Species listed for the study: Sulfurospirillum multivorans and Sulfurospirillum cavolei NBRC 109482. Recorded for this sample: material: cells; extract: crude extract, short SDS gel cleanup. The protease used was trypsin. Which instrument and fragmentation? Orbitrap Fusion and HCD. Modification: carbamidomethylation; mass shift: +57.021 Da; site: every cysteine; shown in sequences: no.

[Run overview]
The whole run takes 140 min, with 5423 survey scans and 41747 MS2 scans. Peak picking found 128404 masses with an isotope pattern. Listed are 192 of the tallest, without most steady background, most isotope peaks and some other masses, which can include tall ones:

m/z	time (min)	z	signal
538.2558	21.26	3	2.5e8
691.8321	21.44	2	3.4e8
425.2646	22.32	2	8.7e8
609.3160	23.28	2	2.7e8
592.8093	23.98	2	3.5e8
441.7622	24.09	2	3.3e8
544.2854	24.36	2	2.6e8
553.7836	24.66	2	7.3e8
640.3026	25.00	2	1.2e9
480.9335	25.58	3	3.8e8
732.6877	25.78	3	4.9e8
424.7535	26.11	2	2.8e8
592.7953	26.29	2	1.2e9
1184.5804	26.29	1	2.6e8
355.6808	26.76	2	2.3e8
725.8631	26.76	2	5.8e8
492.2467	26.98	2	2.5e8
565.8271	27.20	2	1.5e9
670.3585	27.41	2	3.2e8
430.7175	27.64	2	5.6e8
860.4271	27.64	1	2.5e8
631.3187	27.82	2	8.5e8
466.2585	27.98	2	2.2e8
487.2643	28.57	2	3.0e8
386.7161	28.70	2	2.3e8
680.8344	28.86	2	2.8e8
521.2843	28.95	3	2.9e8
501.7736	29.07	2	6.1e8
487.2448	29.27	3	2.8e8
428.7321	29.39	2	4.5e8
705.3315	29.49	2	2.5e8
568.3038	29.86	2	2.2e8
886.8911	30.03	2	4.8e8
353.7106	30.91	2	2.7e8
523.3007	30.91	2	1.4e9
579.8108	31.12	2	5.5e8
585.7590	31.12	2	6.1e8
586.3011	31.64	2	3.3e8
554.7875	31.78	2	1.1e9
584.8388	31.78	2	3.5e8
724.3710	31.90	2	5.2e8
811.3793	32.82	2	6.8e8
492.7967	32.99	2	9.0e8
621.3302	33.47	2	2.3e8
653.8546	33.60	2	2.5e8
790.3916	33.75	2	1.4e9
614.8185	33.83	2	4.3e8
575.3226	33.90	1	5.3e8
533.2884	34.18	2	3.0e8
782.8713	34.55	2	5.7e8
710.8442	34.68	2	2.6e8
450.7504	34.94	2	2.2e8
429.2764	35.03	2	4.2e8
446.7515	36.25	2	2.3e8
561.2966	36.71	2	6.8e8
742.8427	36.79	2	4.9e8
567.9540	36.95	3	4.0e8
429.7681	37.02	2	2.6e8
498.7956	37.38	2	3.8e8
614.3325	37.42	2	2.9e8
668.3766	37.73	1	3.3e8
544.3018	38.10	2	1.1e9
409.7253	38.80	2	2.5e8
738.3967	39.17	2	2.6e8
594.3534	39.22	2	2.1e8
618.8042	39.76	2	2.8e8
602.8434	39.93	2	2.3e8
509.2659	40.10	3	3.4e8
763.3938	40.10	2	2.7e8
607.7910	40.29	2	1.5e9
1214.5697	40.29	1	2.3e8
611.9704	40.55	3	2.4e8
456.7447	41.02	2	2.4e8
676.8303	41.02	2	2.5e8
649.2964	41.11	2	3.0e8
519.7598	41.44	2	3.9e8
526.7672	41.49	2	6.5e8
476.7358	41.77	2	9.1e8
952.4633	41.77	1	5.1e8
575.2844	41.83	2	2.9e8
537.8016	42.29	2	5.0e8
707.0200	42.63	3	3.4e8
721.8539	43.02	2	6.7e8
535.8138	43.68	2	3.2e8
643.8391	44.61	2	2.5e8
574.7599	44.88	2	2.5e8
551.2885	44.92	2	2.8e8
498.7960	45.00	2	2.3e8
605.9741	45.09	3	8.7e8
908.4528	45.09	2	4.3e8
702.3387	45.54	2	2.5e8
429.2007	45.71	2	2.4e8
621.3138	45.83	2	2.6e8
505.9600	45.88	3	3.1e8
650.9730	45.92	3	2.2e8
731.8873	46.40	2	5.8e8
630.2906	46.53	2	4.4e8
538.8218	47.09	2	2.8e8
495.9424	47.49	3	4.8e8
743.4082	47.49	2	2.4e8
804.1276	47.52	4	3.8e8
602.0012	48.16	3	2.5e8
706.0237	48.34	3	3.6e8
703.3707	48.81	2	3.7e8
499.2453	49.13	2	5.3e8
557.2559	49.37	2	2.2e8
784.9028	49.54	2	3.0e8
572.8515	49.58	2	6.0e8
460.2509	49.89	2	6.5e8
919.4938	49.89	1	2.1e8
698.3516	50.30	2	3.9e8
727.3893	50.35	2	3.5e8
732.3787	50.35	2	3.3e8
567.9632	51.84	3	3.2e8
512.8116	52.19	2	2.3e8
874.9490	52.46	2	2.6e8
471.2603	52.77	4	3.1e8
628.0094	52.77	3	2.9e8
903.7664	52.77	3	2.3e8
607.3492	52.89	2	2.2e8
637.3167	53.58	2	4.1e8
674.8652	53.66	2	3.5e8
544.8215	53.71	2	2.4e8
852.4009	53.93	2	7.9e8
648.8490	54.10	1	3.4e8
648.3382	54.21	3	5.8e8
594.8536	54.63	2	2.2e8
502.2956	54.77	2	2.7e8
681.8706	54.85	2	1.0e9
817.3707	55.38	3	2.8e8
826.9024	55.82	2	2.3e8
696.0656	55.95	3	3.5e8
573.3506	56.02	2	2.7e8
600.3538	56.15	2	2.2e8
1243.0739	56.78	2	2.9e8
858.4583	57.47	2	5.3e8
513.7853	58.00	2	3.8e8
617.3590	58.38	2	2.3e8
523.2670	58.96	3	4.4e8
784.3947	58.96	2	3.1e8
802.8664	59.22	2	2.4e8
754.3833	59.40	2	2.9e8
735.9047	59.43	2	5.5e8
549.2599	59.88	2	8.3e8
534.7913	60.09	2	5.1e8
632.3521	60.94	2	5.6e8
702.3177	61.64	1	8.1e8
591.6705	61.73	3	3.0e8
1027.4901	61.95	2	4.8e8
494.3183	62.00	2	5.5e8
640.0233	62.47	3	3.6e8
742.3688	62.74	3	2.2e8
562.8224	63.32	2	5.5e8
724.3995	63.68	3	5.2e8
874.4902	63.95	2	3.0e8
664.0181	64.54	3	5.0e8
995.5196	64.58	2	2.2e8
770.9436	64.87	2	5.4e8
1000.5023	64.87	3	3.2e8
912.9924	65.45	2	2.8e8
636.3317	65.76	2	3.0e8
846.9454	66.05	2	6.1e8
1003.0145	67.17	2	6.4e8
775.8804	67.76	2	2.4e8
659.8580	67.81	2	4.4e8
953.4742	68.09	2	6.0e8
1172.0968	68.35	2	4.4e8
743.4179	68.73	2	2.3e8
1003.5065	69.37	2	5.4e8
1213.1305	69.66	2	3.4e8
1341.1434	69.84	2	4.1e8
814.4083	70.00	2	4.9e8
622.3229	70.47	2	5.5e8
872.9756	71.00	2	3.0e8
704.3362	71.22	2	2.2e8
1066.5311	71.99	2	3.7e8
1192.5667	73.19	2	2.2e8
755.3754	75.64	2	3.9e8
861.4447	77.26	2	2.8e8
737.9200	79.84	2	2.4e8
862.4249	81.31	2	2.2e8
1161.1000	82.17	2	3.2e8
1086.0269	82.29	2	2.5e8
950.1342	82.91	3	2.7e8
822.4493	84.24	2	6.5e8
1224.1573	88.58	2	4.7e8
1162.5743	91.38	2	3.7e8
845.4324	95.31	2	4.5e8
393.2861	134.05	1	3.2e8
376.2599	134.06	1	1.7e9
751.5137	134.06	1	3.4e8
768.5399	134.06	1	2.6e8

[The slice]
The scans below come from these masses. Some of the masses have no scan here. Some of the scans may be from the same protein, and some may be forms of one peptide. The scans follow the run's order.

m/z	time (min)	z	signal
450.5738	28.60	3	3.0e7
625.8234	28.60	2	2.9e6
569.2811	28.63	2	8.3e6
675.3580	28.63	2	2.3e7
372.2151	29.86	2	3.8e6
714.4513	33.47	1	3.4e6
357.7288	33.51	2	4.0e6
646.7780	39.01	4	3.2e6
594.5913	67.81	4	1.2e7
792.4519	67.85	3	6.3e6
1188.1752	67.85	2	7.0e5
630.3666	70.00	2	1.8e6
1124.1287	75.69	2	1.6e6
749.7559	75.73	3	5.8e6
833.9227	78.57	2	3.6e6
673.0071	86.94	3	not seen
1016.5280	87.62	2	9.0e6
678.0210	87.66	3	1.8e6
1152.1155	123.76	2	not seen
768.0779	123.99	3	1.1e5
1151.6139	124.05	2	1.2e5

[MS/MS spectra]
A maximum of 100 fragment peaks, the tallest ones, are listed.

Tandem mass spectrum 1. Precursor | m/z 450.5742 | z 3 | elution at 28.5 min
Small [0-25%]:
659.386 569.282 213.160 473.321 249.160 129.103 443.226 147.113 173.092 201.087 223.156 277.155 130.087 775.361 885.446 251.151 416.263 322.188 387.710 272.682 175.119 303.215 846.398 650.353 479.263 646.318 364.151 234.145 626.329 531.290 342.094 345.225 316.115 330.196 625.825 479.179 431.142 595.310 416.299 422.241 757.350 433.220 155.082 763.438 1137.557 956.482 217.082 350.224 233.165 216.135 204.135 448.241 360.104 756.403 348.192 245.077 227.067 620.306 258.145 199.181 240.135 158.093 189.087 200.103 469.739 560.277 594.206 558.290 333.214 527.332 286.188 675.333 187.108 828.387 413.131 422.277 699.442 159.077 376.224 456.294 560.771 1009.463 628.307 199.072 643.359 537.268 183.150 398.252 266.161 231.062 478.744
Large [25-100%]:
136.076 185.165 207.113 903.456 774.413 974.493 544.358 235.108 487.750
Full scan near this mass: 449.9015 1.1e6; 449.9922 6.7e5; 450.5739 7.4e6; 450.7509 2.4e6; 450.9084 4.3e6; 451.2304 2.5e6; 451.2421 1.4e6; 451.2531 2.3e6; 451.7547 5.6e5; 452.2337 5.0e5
Peak labels: 136.076 imm. Y; 185.165 a2; 207.113 YA-CO internal; 903.456 y8; 774.413 y7; 974.493 y9; 544.358 y5; 235.108 YA internal; 487.750 y9^2; 659.386 y6; 569.282 y10^2; 213.160 b2; 473.321 y4; 249.160 LY-CO internal; 129.103 y1-H2O; 443.226 y8-H2O^2; 147.113 y1; 173.092 AE-CO internal; 201.087 AE internal; 277.155 LY internal; 130.087 y1-NH3; 885.446 y8-H2O; 387.710 y7^2; 272.682 y5^2; 303.215 y2; 364.151 YAE internal; 626.329 y11^2 13C; 342.094 EDD-H2O internal; 316.115 AED internal; 330.196 y6^2; 625.825 y11^2; 479.179 YAED internal; 431.142 AEDD internal; 416.299 y3; 1137.557 y10; 956.482 y9-H2O; 217.082 ED-CO internal; 360.104 EDD internal; 756.403 y7-H2O; 348.192 LYA internal; 245.077 ED internal; 227.067 ED-H2O internal; 560.277 y10-H2O^2; 558.290 b5-H2O; 527.332 y5-NH3; 286.188 y2-NH3; 376.224 b3; 456.294 y4-NH3; 560.771 y10-NH3^2; 398.252 AGIR internal; 231.062 DD internal; 478.744 y9-H2O^2
Assignment: VLYAEDDAGIRK - 99%

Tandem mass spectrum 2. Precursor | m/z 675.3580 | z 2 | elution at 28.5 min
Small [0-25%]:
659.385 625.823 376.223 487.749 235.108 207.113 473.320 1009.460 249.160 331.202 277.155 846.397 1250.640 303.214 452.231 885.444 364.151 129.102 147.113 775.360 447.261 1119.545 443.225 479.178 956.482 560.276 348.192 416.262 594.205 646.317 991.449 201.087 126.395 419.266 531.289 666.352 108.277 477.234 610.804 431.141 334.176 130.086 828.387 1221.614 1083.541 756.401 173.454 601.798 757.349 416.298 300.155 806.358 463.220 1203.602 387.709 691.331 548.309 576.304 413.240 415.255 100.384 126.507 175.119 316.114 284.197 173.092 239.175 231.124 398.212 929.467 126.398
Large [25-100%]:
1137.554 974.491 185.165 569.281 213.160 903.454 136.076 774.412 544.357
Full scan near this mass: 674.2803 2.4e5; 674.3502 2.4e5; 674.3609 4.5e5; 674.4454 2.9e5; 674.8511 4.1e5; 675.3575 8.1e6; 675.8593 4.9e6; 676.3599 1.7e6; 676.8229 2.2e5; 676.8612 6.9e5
The same neutral mass as scan 1, at another charge and at about the same time. The peaks in common include that scan's y7, y7^2, y8, y9, y9^2, y10, y10^2 and y11^2.
Peak labels: 1137.554 y10; 974.491 y9; 185.165 a2; 569.281 y10^2; 213.160 b2; 903.454 y8; 136.076 imm. Y; 774.412 y7; 544.357 y5; 659.385 y6; 625.823 y11^2; 376.223 b3; 487.749 y9^2; 235.108 YA internal; 207.113 YA-CO internal; 473.320 y4; 249.160 LY-CO internal; 277.155 LY internal; 1250.640 y11; 303.214 y2; 452.231 y8^2; 885.444 y8-H2O; 364.151 YAE internal; 129.102 y1-H2O; 147.113 y1; 447.261 b4; 1119.545 y10-H2O; 443.225 y8-H2O^2; 479.178 YAED internal; 956.482 y9-H2O; 560.276 y10-H2O^2; 348.192 LYA internal; 201.087 AE internal; 419.266 a4; 666.352 prec-H2O^2; 477.234 LYAE internal; 431.141 AEDD internal; 130.086 y1-NH3; 756.401 y7-H2O; 416.298 y3; 806.358 b7; 1203.602 b11; 387.709 y7^2; 691.331 b6; 548.309 a5; 576.304 b5; 316.114 AED internal; 173.092 AE-CO internal
Assignment: VLYAEDDAGIRK - 99%

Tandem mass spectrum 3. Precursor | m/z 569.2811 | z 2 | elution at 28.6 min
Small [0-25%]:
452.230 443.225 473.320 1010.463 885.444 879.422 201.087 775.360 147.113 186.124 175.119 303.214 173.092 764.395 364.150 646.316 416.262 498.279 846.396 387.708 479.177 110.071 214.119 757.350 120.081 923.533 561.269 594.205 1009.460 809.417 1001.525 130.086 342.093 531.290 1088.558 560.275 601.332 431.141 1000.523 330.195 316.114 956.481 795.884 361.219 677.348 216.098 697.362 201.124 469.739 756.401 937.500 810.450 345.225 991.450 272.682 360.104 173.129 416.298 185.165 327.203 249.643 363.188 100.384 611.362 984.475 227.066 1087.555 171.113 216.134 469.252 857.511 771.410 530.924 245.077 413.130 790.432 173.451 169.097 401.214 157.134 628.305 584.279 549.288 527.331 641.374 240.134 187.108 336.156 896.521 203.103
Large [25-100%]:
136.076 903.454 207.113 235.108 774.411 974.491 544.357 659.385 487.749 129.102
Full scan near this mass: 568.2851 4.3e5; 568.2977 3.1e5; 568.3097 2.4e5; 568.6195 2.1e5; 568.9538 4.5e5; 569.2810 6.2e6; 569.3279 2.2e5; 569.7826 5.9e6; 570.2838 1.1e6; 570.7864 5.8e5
Relative to scan 1, the neutral mass is about 212.15 Da lighter. The two peak together, so the shorter may have broken off the longer in the ion source. Shared peaks include that scan's y5^2, y6, y6^2, y7, y7^2, y8, y9 and y9^2.
Peak labels: 136.076 imm. Y; 903.454 y8; 207.113 a2; 235.108 b2; 774.411 y7; 974.491 y9; 544.357 y5; 659.385 y6; 487.749 y9^2; 129.102 y1-H2O; 452.230 y8^2; 443.225 y8-H2O^2; 473.320 y4; 885.444 y8-H2O; 201.087 AE internal; 147.113 y1; 303.214 y2; 173.092 AE-CO internal; 364.150 b3; 387.708 y7^2; 479.177 b4; 594.205 b5; 130.086 y1-NH3; 342.093 EDD-H2O internal; 560.275 prec-H2O^2; 431.141 AEDD internal; 330.195 y6^2; 316.114 AED internal; 956.481 y9-H2O; 756.401 y7-H2O; 991.450 b9; 272.682 y5^2; 360.104 EDD internal; 416.298 y3; 227.066 ED-H2O internal; 171.113 GI internal; 245.077 ED internal; 527.331 y5-NH3; 641.374 y6-H2O; 336.156 a3
Assignment: YAEDDAGIRK - 99%

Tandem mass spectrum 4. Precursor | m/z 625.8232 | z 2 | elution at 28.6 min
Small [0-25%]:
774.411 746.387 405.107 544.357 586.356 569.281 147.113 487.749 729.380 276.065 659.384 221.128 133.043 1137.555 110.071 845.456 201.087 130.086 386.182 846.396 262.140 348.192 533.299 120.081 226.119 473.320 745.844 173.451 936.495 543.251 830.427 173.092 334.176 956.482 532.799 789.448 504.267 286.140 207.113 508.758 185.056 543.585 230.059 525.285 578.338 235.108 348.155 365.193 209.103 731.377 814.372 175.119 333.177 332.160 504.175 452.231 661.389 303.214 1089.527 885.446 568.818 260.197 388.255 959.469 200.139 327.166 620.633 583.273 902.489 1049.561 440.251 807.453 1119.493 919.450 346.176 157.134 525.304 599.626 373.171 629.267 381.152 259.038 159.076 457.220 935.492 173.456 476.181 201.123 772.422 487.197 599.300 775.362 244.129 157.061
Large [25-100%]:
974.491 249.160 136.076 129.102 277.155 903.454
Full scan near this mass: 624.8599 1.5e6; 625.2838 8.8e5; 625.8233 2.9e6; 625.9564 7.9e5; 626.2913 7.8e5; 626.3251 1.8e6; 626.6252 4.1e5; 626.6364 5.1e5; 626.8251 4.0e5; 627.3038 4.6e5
Relative to scan 1, the neutral mass is about 99.07 Da lighter. The two peak together, so the shorter may have broken off the longer in the ion source. The peaks in common include that scan's y5, y6, y7, y8, y9, y9^2, y10 and y10^2. Moved by the same mass: scan 1's b3 to 277.155 (b2 here).
Peak labels: 974.491 y9; 249.160 a2; 136.076 imm. Y; 129.102 y1-H2O; 277.155 b2; 903.454 y8; 774.411 y7; 544.357 y5; 569.281 y10^2; 147.113 y1; 487.749 y9^2; 659.384 y6; 1137.555 y10; 201.087 AE internal; 130.086 y1-NH3; 348.192 b3; 473.320 y4; 173.092 AE-CO internal; 956.482 y9-H2O; 207.113 YA-CO internal; 235.108 YA internal; 452.231 y8^2; 303.214 y2; 885.446 y8-H2O
Assignment: LYAEDDAGIRK - 99%

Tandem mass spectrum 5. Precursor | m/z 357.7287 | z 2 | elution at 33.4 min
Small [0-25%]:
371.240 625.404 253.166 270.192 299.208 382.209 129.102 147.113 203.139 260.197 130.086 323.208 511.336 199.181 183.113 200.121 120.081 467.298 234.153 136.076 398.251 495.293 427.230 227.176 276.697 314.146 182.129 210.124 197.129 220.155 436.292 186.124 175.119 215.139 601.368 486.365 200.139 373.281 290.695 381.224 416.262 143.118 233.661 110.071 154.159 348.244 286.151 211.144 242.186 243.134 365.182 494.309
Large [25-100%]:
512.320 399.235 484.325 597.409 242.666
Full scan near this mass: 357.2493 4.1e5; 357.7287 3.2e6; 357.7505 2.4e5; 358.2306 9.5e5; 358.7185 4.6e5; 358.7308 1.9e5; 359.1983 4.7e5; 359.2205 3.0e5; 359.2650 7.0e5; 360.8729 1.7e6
Peak labels: 129.102 y1-H2O; 147.113 y1; 130.086 y1-NH3; 467.298 b5; 234.153 b5^2; 186.124 b2
Assignment: KGPALTK - 85%

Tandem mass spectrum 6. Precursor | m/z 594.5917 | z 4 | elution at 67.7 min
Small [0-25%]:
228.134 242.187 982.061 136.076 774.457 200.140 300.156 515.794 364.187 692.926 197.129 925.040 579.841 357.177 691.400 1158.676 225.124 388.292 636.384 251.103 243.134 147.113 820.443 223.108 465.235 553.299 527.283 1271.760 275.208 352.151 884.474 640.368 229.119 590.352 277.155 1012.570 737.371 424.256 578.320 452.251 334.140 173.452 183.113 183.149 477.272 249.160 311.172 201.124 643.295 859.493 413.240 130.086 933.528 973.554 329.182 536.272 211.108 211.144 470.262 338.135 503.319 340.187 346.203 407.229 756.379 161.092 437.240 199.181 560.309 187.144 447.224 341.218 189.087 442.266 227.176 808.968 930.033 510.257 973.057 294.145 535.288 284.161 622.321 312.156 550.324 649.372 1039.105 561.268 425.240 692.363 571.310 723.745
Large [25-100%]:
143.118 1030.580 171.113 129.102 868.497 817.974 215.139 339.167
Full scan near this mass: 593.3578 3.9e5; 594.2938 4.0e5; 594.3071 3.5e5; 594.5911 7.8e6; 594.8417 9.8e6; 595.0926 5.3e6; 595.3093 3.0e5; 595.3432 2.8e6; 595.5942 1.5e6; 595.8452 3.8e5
Peak labels: 143.118 a2; 1030.580 y9; 171.113 b2; 129.102 y1-H2O; 868.497 y15^2; 817.974 y14^2; 215.139 LT internal; 339.167 ELN-H2O internal; 228.134 LN internal; 242.187 LK internal; 982.061 y17^2; 136.076 imm. Y; 774.457 y13^2; 200.140 LN-CO internal; 300.156 b3; 515.794 y9^2; 364.187 SYI internal; 692.926 y12^2; 197.129 LT-H2O internal; 925.040 y16^2; 579.841 y10^2; 357.177 ELN internal; 691.400 y6; 1158.676 y10; 225.124 EL-H2O internal; 388.292 y3; 636.384 y11^2; 251.103 SY internal; 243.134 EL internal; 147.113 y1; 820.443 y7; 223.108 SY-CO internal; 465.235 LTSY internal; 527.283 b5; 1271.760 y11; 275.208 y2; 352.151 TSY internal; 640.368 b6; 229.119 VE internal; 590.352 y5; 277.155 YI internal; 1012.570 y9-H2O; 334.140 TSY-H2O internal; 183.149 PI-CO internal; 477.272 SYIL internal; 249.160 YI-CO internal; 311.172 NLT-H2O internal; 201.124 VE-CO internal; 643.295 PIETSD internal; 859.493 y15-H2O^2; 413.240 b4; 130.086 y1-NH3; 933.528 y8; 973.554 y17-NH3^2; 329.182 NLT internal; 211.108 VE-H2O internal; 211.144 PI internal; 470.262 ELNL internal; 503.319 y4; 340.187 PIE internal; 346.203 y6^2; 161.092 TS-CO internal; 199.181 IL-CO internal; 187.144 LT-CO internal; 341.218 LNL internal; 189.087 TS internal; 442.266 LNLT internal; 227.176 IL internal; 808.968 y14-H2O^2; 510.257 b5-NH3; 973.057 y17-H2O^2
Assignment: AVELNLTSYILKPIETSDLKK - 99%

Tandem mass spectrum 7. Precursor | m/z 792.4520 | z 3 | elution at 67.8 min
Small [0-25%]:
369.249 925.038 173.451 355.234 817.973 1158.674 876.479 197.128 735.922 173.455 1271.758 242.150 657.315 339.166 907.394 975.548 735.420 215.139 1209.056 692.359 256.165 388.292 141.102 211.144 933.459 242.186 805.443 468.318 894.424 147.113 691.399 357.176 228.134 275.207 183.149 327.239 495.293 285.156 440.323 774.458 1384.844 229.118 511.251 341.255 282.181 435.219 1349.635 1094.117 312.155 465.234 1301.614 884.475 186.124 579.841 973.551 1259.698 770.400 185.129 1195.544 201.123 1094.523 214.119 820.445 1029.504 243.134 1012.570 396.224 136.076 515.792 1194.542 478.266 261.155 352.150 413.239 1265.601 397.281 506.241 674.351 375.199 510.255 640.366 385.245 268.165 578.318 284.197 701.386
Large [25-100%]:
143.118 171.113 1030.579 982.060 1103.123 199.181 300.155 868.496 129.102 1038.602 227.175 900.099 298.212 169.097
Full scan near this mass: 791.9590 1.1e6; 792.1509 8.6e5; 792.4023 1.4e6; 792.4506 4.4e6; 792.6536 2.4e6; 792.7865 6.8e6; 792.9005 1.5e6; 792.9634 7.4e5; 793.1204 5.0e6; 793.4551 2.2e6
The same neutral mass as scan 6, at another charge and at about the same time. Shared peaks include scan 6's y10, y10^2, y11, y13^2, y14^2, y15^2, y16^2 and y17^2.
Peak labels: 143.118 a2; 171.113 b2; 1030.579 y9; 982.060 y17^2; 1103.123 y19^2; 199.181 IL-CO internal; 300.155 b3; 868.496 y15^2; 129.102 y1-H2O; 1038.602 y18^2; 227.175 IL internal; 925.038 y16^2; 817.973 y14^2; 1158.674 y10; 197.128 LT-H2O internal; 1271.758 y11; 339.166 ELN-H2O internal; 215.139 LT internal; 388.292 y3; 242.186 LK internal; 147.113 y1; 691.399 y6; 357.176 ELN internal; 228.134 LN internal; 275.207 y2; 774.458 y13^2; 1384.844 y12; 229.118 VE internal; 1094.117 y19-H2O^2; 465.234 LTSY internal; 579.841 y10^2; 973.551 y17-NH3^2; 201.123 VE-CO internal; 820.445 y7; 243.134 EL internal; 1012.570 y9-H2O; 136.076 imm. Y; 515.792 y9^2; 352.150 TSY internal; 413.239 b4; 510.255 b5-NH3; 640.366 b6; 385.245 a4
Assignment: AVELNLTSYILKPIETSDLKK - 99%
Further peaks fit a co-eluting peptide: IPLGNLVAITGVSGSGK, 2+, precursor 791.96. Ions: 211.144 b2; 435.219 y5; 495.293 b5; 692.359 y8; 805.443 y9; 876.479 y10; 975.548 y11; 1259.698 y14

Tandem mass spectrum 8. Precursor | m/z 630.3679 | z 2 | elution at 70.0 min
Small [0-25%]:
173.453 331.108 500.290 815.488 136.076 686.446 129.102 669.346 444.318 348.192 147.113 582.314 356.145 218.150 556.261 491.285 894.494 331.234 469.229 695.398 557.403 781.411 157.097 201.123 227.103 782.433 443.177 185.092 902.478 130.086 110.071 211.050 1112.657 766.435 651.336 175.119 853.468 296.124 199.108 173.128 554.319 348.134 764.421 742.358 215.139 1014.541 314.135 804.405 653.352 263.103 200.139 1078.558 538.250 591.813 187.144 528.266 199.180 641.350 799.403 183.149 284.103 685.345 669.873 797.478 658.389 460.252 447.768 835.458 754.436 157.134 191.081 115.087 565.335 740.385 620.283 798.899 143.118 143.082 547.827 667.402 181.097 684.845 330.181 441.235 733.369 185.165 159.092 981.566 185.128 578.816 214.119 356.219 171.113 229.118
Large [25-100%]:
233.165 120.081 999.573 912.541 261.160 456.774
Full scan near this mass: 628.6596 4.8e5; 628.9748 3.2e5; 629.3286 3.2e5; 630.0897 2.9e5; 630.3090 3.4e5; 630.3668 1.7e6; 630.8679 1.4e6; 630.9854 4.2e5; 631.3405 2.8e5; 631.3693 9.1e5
Peak labels: 233.165 a2; 120.081 imm. F; 999.573 y9; 912.541 y8; 261.160 b2; 456.774 y8^2; 500.290 y9^2; 815.488 y7; 686.446 y6; 129.102 y1-H2O; 444.318 y4; 348.192 b3; 147.113 y1; 582.314 PEEIL internal; 356.145 PEE internal; 218.150 y2; 491.285 y9-H2O^2; 331.234 y3; 469.229 PEEI internal; 695.398 PEEILL internal; 557.403 y5; 157.097 SP-CO internal; 201.123 y2-NH3; 227.103 PE internal; 443.177 SPEE internal; 185.092 SP internal; 130.086 y1-NH3; 1112.657 y10; 296.124 SPE-H2O internal; 199.108 PE-CO internal; 314.135 SPE internal; 200.139 y2-H2O; 797.478 y7-H2O; 447.768 y8-H2O^2; 157.134 LA-CO internal; 547.827 y10-H2O^2; 330.181 b3-H2O; 981.566 y9-H2O; 185.128 LA internal; 356.219 EIL internal
Assignment: FLSPEEILLAK - 99%

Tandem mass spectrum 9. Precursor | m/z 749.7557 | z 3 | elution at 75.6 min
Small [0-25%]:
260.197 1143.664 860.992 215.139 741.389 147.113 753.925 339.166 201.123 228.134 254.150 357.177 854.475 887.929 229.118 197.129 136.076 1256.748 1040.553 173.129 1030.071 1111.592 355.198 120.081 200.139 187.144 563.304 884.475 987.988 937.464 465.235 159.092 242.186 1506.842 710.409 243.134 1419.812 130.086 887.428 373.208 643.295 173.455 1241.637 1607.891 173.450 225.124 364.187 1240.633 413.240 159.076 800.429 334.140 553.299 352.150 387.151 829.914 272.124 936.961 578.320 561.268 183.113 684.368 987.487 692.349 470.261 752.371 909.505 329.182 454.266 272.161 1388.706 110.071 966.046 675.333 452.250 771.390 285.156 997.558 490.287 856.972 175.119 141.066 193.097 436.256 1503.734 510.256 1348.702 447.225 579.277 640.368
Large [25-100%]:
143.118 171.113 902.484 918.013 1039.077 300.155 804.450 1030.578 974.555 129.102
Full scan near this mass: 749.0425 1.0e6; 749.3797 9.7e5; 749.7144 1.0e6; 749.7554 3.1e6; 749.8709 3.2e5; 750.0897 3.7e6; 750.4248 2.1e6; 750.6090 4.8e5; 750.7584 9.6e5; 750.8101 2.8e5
Compared with scan 7, the neutral mass is about 128.09 Da lighter. Recurring here: scan 7's b2, b3, b4, b6 and y1. Shifted by that mass: scan 7's y3 to 260.197 (y2 here), y6 to 563.304 (y5 here), y7 to 692.349 (y6 here), y9 to 902.484 (y8 here), y10 to 1030.578 (y9 here).
Peak labels: 143.118 a2; 171.113 b2; 902.484 y8; 918.013 y16^2; 1039.077 y18^2; 300.155 b3; 804.450 y14^2; 1030.578 y9; 974.555 y17^2; 129.102 y1-H2O; 260.197 y2; 1143.664 y10; 860.992 y15^2; 215.139 LT internal; 147.113 y1; 753.925 y13^2; 339.166 ELN-H2O internal; 201.123 VE-CO internal; 228.134 LN internal; 357.177 ELN internal; 229.118 VE internal; 197.129 LT-H2O internal; 136.076 imm. Y; 1256.748 y11; 1030.071 y18-H2O^2; 200.139 LN-CO internal; 187.144 LT-CO internal; 563.304 y5; 884.475 y8-H2O; 465.235 LTSY internal; 242.186 y2-H2O; 1506.842 y13; 710.409 y12^2; 243.134 EL internal; 1419.812 y12; 130.086 y1-NH3; 643.295 PIETSD internal; 1607.891 y14; 225.124 EL-H2O internal; 364.187 SYI internal; 413.240 b4; 334.140 TSY-H2O internal; 352.150 TSY internal; 692.349 y6; 470.261 ELNL internal; 909.505 y16-NH3^2; 329.182 NLT internal; 272.161 a3; 966.046 y17-NH3^2; 510.256 b5-NH3; 640.368 b6
Assignment: AVELNLTSYILKPIETSDLK - 99%

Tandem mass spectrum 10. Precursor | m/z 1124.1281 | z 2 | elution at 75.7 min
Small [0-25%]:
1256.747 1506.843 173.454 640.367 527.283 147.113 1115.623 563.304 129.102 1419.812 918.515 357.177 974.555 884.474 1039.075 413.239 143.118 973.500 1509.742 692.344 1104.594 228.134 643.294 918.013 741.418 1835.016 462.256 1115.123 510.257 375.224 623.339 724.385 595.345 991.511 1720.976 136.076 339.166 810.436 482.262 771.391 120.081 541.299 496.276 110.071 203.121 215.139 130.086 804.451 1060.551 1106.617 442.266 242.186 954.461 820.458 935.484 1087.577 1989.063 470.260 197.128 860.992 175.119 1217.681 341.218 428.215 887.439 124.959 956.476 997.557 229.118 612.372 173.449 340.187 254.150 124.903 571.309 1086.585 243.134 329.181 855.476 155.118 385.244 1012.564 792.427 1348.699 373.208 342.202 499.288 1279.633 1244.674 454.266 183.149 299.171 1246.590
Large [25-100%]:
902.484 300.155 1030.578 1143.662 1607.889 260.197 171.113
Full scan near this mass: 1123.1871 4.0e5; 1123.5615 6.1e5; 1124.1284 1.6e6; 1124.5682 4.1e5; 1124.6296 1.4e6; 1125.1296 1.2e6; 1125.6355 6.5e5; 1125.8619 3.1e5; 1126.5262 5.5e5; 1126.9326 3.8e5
Same neutral mass as scan 9, in a different charge state and at about the same time. Shared peaks include that scan's y12, y13, y14, y14^2, y15^2, y16^2, y17^2 and y18^2.
Peak labels: 902.484 y8; 300.155 b3; 1030.578 y9; 1143.662 y10; 1607.889 y14; 260.197 y2; 171.113 b2; 1256.747 y11; 1506.843 y13; 640.367 b6; 527.283 b5; 147.113 y1; 1115.623 prec-NH3^2; 563.304 y5; 129.102 y1-H2O; 1419.812 y12; 918.515 y16^2 13C; 357.177 ELN internal; 974.555 y17^2; 884.474 y8-H2O; 1039.075 y18^2; 413.239 b4; 143.118 a2; 973.500 b9-H2O; 692.344 y6; 1104.594 b10; 228.134 LN internal; 643.294 PIETSD internal; 918.013 y16^2; 741.418 b7; 1835.016 y16; 462.256 y4; 1115.123 prec-H2O^2; 510.257 b5-NH3; 375.224 y3; 623.339 b6-NH3; 724.385 b7-NH3; 991.511 b9; 1720.976 y15; 136.076 imm. Y; 339.166 ELN-H2O internal; 810.436 b8-H2O; 215.139 LT internal; 130.086 y1-NH3; 804.451 y14^2; 442.266 LNLT internal; 242.186 y2-H2O; 1087.577 b10-NH3; 470.260 ELNL internal; 197.128 LT-H2O internal; 860.992 y15^2; 1217.681 b11; 341.218 LNL internal; 229.118 VE internal; 612.372 a6; 340.187 PIE internal; 1086.585 b10-H2O; 243.134 EL internal; 329.181 NLT internal; 385.244 a4; 1012.564 y9-H2O; 342.202 VEL internal; 499.288 a5
Assignment: AVELNLTSYILKPIETSDLK - 99%

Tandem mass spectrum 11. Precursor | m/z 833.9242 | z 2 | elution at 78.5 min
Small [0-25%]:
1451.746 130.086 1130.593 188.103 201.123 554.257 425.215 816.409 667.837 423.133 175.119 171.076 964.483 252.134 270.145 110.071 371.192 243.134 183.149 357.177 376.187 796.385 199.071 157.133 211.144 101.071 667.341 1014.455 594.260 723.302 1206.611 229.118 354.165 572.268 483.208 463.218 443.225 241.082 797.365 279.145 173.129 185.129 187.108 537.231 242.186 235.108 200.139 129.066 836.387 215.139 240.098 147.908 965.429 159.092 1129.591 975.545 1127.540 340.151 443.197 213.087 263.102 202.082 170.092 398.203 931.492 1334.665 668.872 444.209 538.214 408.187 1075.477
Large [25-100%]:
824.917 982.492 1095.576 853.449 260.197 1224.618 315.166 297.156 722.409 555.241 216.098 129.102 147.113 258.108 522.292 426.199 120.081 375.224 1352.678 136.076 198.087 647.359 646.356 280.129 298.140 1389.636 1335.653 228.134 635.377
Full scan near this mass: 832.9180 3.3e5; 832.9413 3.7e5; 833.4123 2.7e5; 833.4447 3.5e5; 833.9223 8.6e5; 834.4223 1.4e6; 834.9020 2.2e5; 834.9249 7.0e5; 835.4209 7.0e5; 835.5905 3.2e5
Peak labels: 824.917 prec-H2O^2; 982.492 y8; 1095.576 y9; 853.449 y7; 260.197 y2; 1224.618 y10; 315.166 b3; 297.156 b3-H2O; 722.409 y6; 555.241 b5-NH3; 216.098 b2; 129.102 y1-H2O; 147.113 y1; 258.108 QE internal; 522.292 y4; 426.199 b4-NH3; 120.081 imm. F; 375.224 y3; 1352.678 y11; 198.087 b2-H2O; 298.140 b3-NH3; 1389.636 b12-H2O; 1335.653 y11-NH3; 228.134 VQ internal; 635.377 y5; 1451.746 y12; 130.086 y1-NH3; 188.103 a2; 201.123 SL internal; 554.257 b5-H2O; 425.215 b4-H2O; 667.837 y11-H2O^2; 964.483 y8-H2O; 371.192 QEL internal; 243.134 EL internal; 357.177 VQE internal; 376.187 LFD internal; 796.385 b7-H2O; 199.071 b2-NH3; 101.071 a1; 667.341 b6-H2O; 1014.455 b9-H2O; 1206.611 y10-H2O; 229.118 DI internal; 572.268 b5; 463.218 SLFD internal; 443.225 b4; 797.365 b7-NH3; 173.129 SL-CO internal; 187.108 SV internal; 242.186 y2-H2O; 235.108 FD-CO internal; 200.139 VQ-CO internal; 215.139 EL-CO internal; 240.098 QE-H2O internal; 1127.540 b10-H2O; 263.102 FD internal; 1334.665 y11-H2O; 444.209 SVQE internal
Assignment: QSVQELEMSLFDIK - 99%

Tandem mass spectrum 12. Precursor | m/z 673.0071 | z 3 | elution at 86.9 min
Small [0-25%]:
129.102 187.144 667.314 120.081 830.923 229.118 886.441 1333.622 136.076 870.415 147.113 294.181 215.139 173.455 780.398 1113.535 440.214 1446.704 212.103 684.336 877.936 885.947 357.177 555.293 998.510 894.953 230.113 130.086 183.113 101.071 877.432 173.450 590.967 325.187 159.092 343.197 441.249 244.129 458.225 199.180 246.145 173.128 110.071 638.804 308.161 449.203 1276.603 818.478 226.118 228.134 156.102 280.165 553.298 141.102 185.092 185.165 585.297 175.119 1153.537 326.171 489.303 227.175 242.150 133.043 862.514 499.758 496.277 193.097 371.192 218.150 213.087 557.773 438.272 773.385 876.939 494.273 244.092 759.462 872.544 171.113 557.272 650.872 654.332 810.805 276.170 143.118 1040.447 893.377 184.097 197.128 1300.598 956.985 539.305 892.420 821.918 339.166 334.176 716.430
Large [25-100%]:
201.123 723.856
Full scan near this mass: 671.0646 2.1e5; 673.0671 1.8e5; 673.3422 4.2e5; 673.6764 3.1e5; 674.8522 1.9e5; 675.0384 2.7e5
Peak labels: 201.123 a2; 723.856 y11^2; 129.102 y1-H2O; 187.144 TI-CO internal; 667.314 y10^2; 120.081 imm. F; 830.923 y13^2; 229.118 b2; 886.441 y14-NH3^2; 1333.622 y10; 136.076 imm. Y; 870.415 y6; 147.113 y1; 294.181 y2; 215.139 TI internal; 780.398 y12^2; 1113.535 y8; 440.214 b4-H2O; 1446.704 y11; 212.103 QT-H2O internal; 684.336 y5; 885.947 y14-H2O^2; 357.177 b3; 555.293 y4; 998.510 y7; 894.953 y14^2; 230.113 QT internal; 130.086 y1-NH3; 101.071 imm. Q; 325.187 LQT-H2O internal; 159.092 imm. W; 343.197 LQT internal; 441.249 y3; 244.129 DK internal; 458.225 b4; 199.180 IL-CO internal; 638.804 y9^2; 449.203 LGYD internal; 1276.603 y9; 553.298 b5-H2O; 227.175 IL internal; 242.150 LQ internal; 499.758 y7^2; 557.773 y8^2 13C; 244.092 EN internal; 171.113 LG internal; 557.272 y8^2; 276.170 y2-H2O; 143.118 LG-CO internal; 197.128 TI-H2O internal; 821.918 y13-H2O^2; 339.166 b3-H2O; 334.176 LGY internal
Assignment: DLQTILGYDKWENFFK - 99%

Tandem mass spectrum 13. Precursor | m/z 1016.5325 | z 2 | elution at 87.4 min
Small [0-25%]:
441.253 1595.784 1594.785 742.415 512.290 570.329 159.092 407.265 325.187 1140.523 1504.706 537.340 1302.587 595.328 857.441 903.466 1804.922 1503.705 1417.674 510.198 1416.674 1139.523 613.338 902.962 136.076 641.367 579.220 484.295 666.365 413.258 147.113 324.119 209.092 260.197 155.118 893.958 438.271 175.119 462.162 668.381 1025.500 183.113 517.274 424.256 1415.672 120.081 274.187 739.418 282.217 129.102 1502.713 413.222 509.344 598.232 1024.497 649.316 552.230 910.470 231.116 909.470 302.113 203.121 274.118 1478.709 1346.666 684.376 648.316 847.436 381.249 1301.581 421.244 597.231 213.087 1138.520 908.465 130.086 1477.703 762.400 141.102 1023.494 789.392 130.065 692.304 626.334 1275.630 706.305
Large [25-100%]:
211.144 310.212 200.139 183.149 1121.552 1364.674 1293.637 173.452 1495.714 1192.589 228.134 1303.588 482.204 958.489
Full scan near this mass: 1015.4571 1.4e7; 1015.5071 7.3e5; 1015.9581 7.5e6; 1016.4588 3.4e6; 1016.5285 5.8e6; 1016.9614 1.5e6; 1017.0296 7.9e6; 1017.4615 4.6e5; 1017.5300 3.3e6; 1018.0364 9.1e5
Peak labels: 211.144 IP internal; 310.212 PIV internal; 200.139 a2; 183.149 IP-CO internal; 1121.552 y9; 1364.674 y12; 1293.637 y11; 1495.714 y13; 1192.589 y10; 228.134 b2; 958.489 y8; 441.253 PIVM internal; 1595.784 y14 13C; 1594.785 y14; 742.415 y6; 512.290 PIVMA internal; 570.329 y4; 407.265 y3; 325.187 b3; 537.340 b5; 857.441 y7; 903.466 y16^2 13C; 1804.922 y16; 613.338 PIVMAT internal; 902.962 y16^2; 136.076 imm. Y; 641.367 y5; 147.113 y1; 260.197 y2; 893.958 y16-H2O^2; 438.271 b4; 668.381 b6; 120.081 imm. F; 739.418 b7; 129.102 y1-H2O; 509.344 a5; 231.116 VM internal; 203.121 VM-CO internal; 1478.709 y13-H2O 13C; 1346.666 y12-H2O; 421.244 b4-NH3; 130.086 y1-NH3; 1477.703 y13-H2O; 1275.630 y11-H2O
Assignment: NIPIVMATAYTDTAYFLK - 99%
Further peaks fit a co-eluting peptide: EPDWSLYDDFLMNEVR, 2+, precursor 1014.96. Ions: 175.119 y1; 274.187 y2; 517.274 y4; 648.316 y5; 908.465 y7; 1023.494 y8; 1138.520 y9; 1301.581 y10

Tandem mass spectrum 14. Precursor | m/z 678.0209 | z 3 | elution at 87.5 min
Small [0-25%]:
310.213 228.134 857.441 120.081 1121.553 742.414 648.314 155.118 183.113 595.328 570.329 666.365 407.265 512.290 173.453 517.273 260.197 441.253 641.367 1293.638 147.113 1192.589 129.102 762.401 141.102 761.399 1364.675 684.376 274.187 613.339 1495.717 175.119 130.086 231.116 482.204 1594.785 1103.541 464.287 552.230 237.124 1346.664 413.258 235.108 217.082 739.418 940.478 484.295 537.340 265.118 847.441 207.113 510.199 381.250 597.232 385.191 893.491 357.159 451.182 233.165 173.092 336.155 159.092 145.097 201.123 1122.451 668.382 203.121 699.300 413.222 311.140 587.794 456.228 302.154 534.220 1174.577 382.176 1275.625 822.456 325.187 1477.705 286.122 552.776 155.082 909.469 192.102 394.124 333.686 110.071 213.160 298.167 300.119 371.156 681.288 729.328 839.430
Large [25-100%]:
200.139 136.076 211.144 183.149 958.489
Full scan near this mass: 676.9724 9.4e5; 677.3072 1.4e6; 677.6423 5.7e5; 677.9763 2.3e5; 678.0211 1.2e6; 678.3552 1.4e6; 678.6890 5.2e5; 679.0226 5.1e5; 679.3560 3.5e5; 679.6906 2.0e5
The same neutral mass as scan 13, in a different charge state and at about the same time. The peaks in common include scan 13's y7, y8, y9, y10, y11, y12, y13 and y14.
Peak labels: 200.139 a2; 136.076 imm. Y; 211.144 IP internal; 183.149 IP-CO internal; 958.489 y8; 310.213 PIV internal; 228.134 b2; 857.441 y7; 120.081 imm. F; 1121.553 y9; 742.414 y6; 570.329 y4; 407.265 y3; 512.290 PIVMA internal; 260.197 y2; 441.253 PIVM internal; 641.367 y5; 1293.638 y11; 147.113 y1; 1192.589 y10; 129.102 y1-H2O; 1364.675 y12; 613.339 PIVMAT internal; 1495.717 y13; 130.086 y1-NH3; 231.116 VM internal; 1594.785 y14; 1103.541 y9-H2O; 237.124 YT-CO internal; 1346.664 y12-H2O; 235.108 AY internal; 217.082 TD internal; 739.418 b7; 940.478 y8-H2O; 537.340 b5; 265.118 YT internal; 207.113 AY-CO internal; 893.491 b9-H2O; 451.182 AYTD internal; 173.092 AT internal; 336.155 TAY internal; 145.097 AT-CO internal; 668.382 b6; 203.121 VM-CO internal; 311.140 YF internal; 587.794 y10-H2O^2; 302.154 VMA internal; 1174.577 y10-H2O; 382.176 AYF internal; 1275.625 y11-H2O; 822.456 b8-H2O; 325.187 b3; 1477.705 y13-H2O; 155.082 AT-H2O internal; 213.160 IV internal; 839.430 y7-H2O
Assignment: NIPIVMATAYTDTAYFLK - 99%

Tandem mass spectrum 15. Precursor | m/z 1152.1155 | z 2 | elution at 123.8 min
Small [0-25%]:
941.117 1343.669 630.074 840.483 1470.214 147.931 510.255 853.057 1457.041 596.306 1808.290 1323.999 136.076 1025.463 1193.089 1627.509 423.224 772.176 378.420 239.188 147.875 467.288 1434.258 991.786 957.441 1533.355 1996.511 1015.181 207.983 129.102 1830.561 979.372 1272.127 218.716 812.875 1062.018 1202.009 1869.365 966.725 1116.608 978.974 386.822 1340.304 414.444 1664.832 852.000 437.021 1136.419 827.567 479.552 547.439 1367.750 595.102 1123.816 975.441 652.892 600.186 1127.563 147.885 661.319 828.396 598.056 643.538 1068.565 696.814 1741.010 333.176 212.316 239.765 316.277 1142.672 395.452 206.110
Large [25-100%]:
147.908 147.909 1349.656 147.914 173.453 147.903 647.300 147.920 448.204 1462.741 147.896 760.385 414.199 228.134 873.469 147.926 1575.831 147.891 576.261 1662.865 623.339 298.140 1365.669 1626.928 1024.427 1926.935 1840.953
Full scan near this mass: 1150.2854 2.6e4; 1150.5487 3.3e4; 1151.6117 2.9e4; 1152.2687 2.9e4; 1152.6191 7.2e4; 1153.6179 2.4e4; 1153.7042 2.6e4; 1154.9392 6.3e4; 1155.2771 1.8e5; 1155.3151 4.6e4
Peak labels: 1349.656 y12; 647.300 y6; 448.204 y4; 1462.741 y13; 760.385 y7; 414.199 b4; 228.134 b2; 873.469 y8; 1575.831 y14; 576.261 y5; 1662.865 y15; 623.339 b6-NH3; 840.483 b8; 510.255 b5-NH3; 129.102 y1-H2O; 333.176 y3
Assignment: NIGEILSLLFDDVLLAQDGEK picked at isotope +1 - 99%

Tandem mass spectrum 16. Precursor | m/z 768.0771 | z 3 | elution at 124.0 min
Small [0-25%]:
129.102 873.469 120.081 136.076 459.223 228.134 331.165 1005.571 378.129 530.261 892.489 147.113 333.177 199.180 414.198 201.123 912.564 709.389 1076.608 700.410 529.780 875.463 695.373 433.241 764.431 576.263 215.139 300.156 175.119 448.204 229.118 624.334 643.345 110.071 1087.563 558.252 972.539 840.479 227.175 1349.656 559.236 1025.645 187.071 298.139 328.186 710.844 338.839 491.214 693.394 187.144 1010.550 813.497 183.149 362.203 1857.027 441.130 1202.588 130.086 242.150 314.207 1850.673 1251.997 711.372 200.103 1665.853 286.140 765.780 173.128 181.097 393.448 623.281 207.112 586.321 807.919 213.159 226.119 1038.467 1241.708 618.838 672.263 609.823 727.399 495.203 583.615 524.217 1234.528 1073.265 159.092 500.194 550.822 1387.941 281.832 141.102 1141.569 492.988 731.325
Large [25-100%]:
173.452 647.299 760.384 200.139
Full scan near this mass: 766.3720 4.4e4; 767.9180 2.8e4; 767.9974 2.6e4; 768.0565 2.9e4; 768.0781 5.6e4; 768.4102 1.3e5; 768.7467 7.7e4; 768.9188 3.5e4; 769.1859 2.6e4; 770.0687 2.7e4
Peak labels: 647.299 y6; 760.384 y7; 200.139 a2; 129.102 y1-H2O; 873.469 y8; 120.081 imm. F; 228.134 b2; 378.129 FDD internal; 147.113 y1; 333.177 y3; 414.198 b4; 709.389 b7-H2O; 576.263 y5; 300.156 IGE internal; 448.204 y4; 1087.563 y10; 558.252 y5-H2O; 972.539 y9; 840.479 b8; 1349.656 y12; 559.236 y5-NH3; 328.186 DVL internal; 491.214 LFDD internal; 1202.588 y11; 130.086 y1-NH3; 314.207 ILS internal; 727.399 b7
Assignment: NIGEILSLLFDDVLLAQDGEK - 99%

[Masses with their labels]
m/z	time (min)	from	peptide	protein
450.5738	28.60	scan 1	VLYAEDDAGIRK	Two-component response regulator (A0AA86AM61)
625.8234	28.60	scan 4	LYAEDDAGIRK	Two-component response regulator (A0AA86AM61)
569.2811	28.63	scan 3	YAEDDAGIRK	Two-component response regulator (A0AA86AM61)
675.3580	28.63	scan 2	VLYAEDDAGIRK	Two-component response regulator (A0AA86AM61)
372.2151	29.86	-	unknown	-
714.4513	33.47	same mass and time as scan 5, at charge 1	KGPALTK	Cytochrome c (A0AA86E2M3)
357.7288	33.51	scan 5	KGPALTK	Cytochrome c (A0AA86E2M3)
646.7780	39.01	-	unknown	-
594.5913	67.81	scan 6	AVELNLTSYILKPIETSDLKK	Two-component response regulator (A0AA86AM61)
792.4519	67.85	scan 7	AVELNLTSYILKPIETSDLKK	Two-component response regulator (A0AA86AM61)
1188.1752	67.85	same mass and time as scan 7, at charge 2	AVELNLTSYILKPIETSDLKK	Two-component response regulator (A0AA86AM61)
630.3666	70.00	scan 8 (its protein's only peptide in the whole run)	FLSPEEILLAK	acpS (rests on one peptide)
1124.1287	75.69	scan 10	AVELNLTSYILKPIETSDLK	Two-component response regulator (A0AA86AM61)
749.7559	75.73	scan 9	AVELNLTSYILKPIETSDLK	Two-component response regulator (A0AA86AM61)
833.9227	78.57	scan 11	QSVQELEMSLFDIK	Cytochrome c (A0AA86E2M3)
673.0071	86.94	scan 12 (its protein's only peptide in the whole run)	DLQTILGYDKWENFFK	DNA-damage-inducible protein D (A0AA86DZ82) (rests on one peptide)
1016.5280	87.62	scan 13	NIPIVMATAYTDTAYFLK	Two-component response regulator (A0AA86AM61)
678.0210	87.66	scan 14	NIPIVMATAYTDTAYFLK	Two-component response regulator (A0AA86AM61)
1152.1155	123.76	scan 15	NIGEILSLLFDDVLLAQDGEK picked at isotope +1	Two-component response regulator (A0AA86AM61)
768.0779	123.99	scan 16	NIGEILSLLFDDVLLAQDGEK	Two-component response regulator (A0AA86AM61)
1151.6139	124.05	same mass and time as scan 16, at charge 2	NIGEILSLLFDDVLLAQDGEK	Two-component response regulator (A0AA86AM61)

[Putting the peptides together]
- Scans 1, 2, 3, 4, 6, 7, 9, 10, 13, 14, 15 and 16: 7 peptides of Two-component response regulator (SMUL_1539, A0AA86AM61). These scans cover residues 7-39 and 76-114 of its 223 residues.
- Scans 5 and 11: 2 peptides of Cytochrome c (SMUL_1639, A0AA86E2M3). These scans cover residues 57-77 of its 123 residues.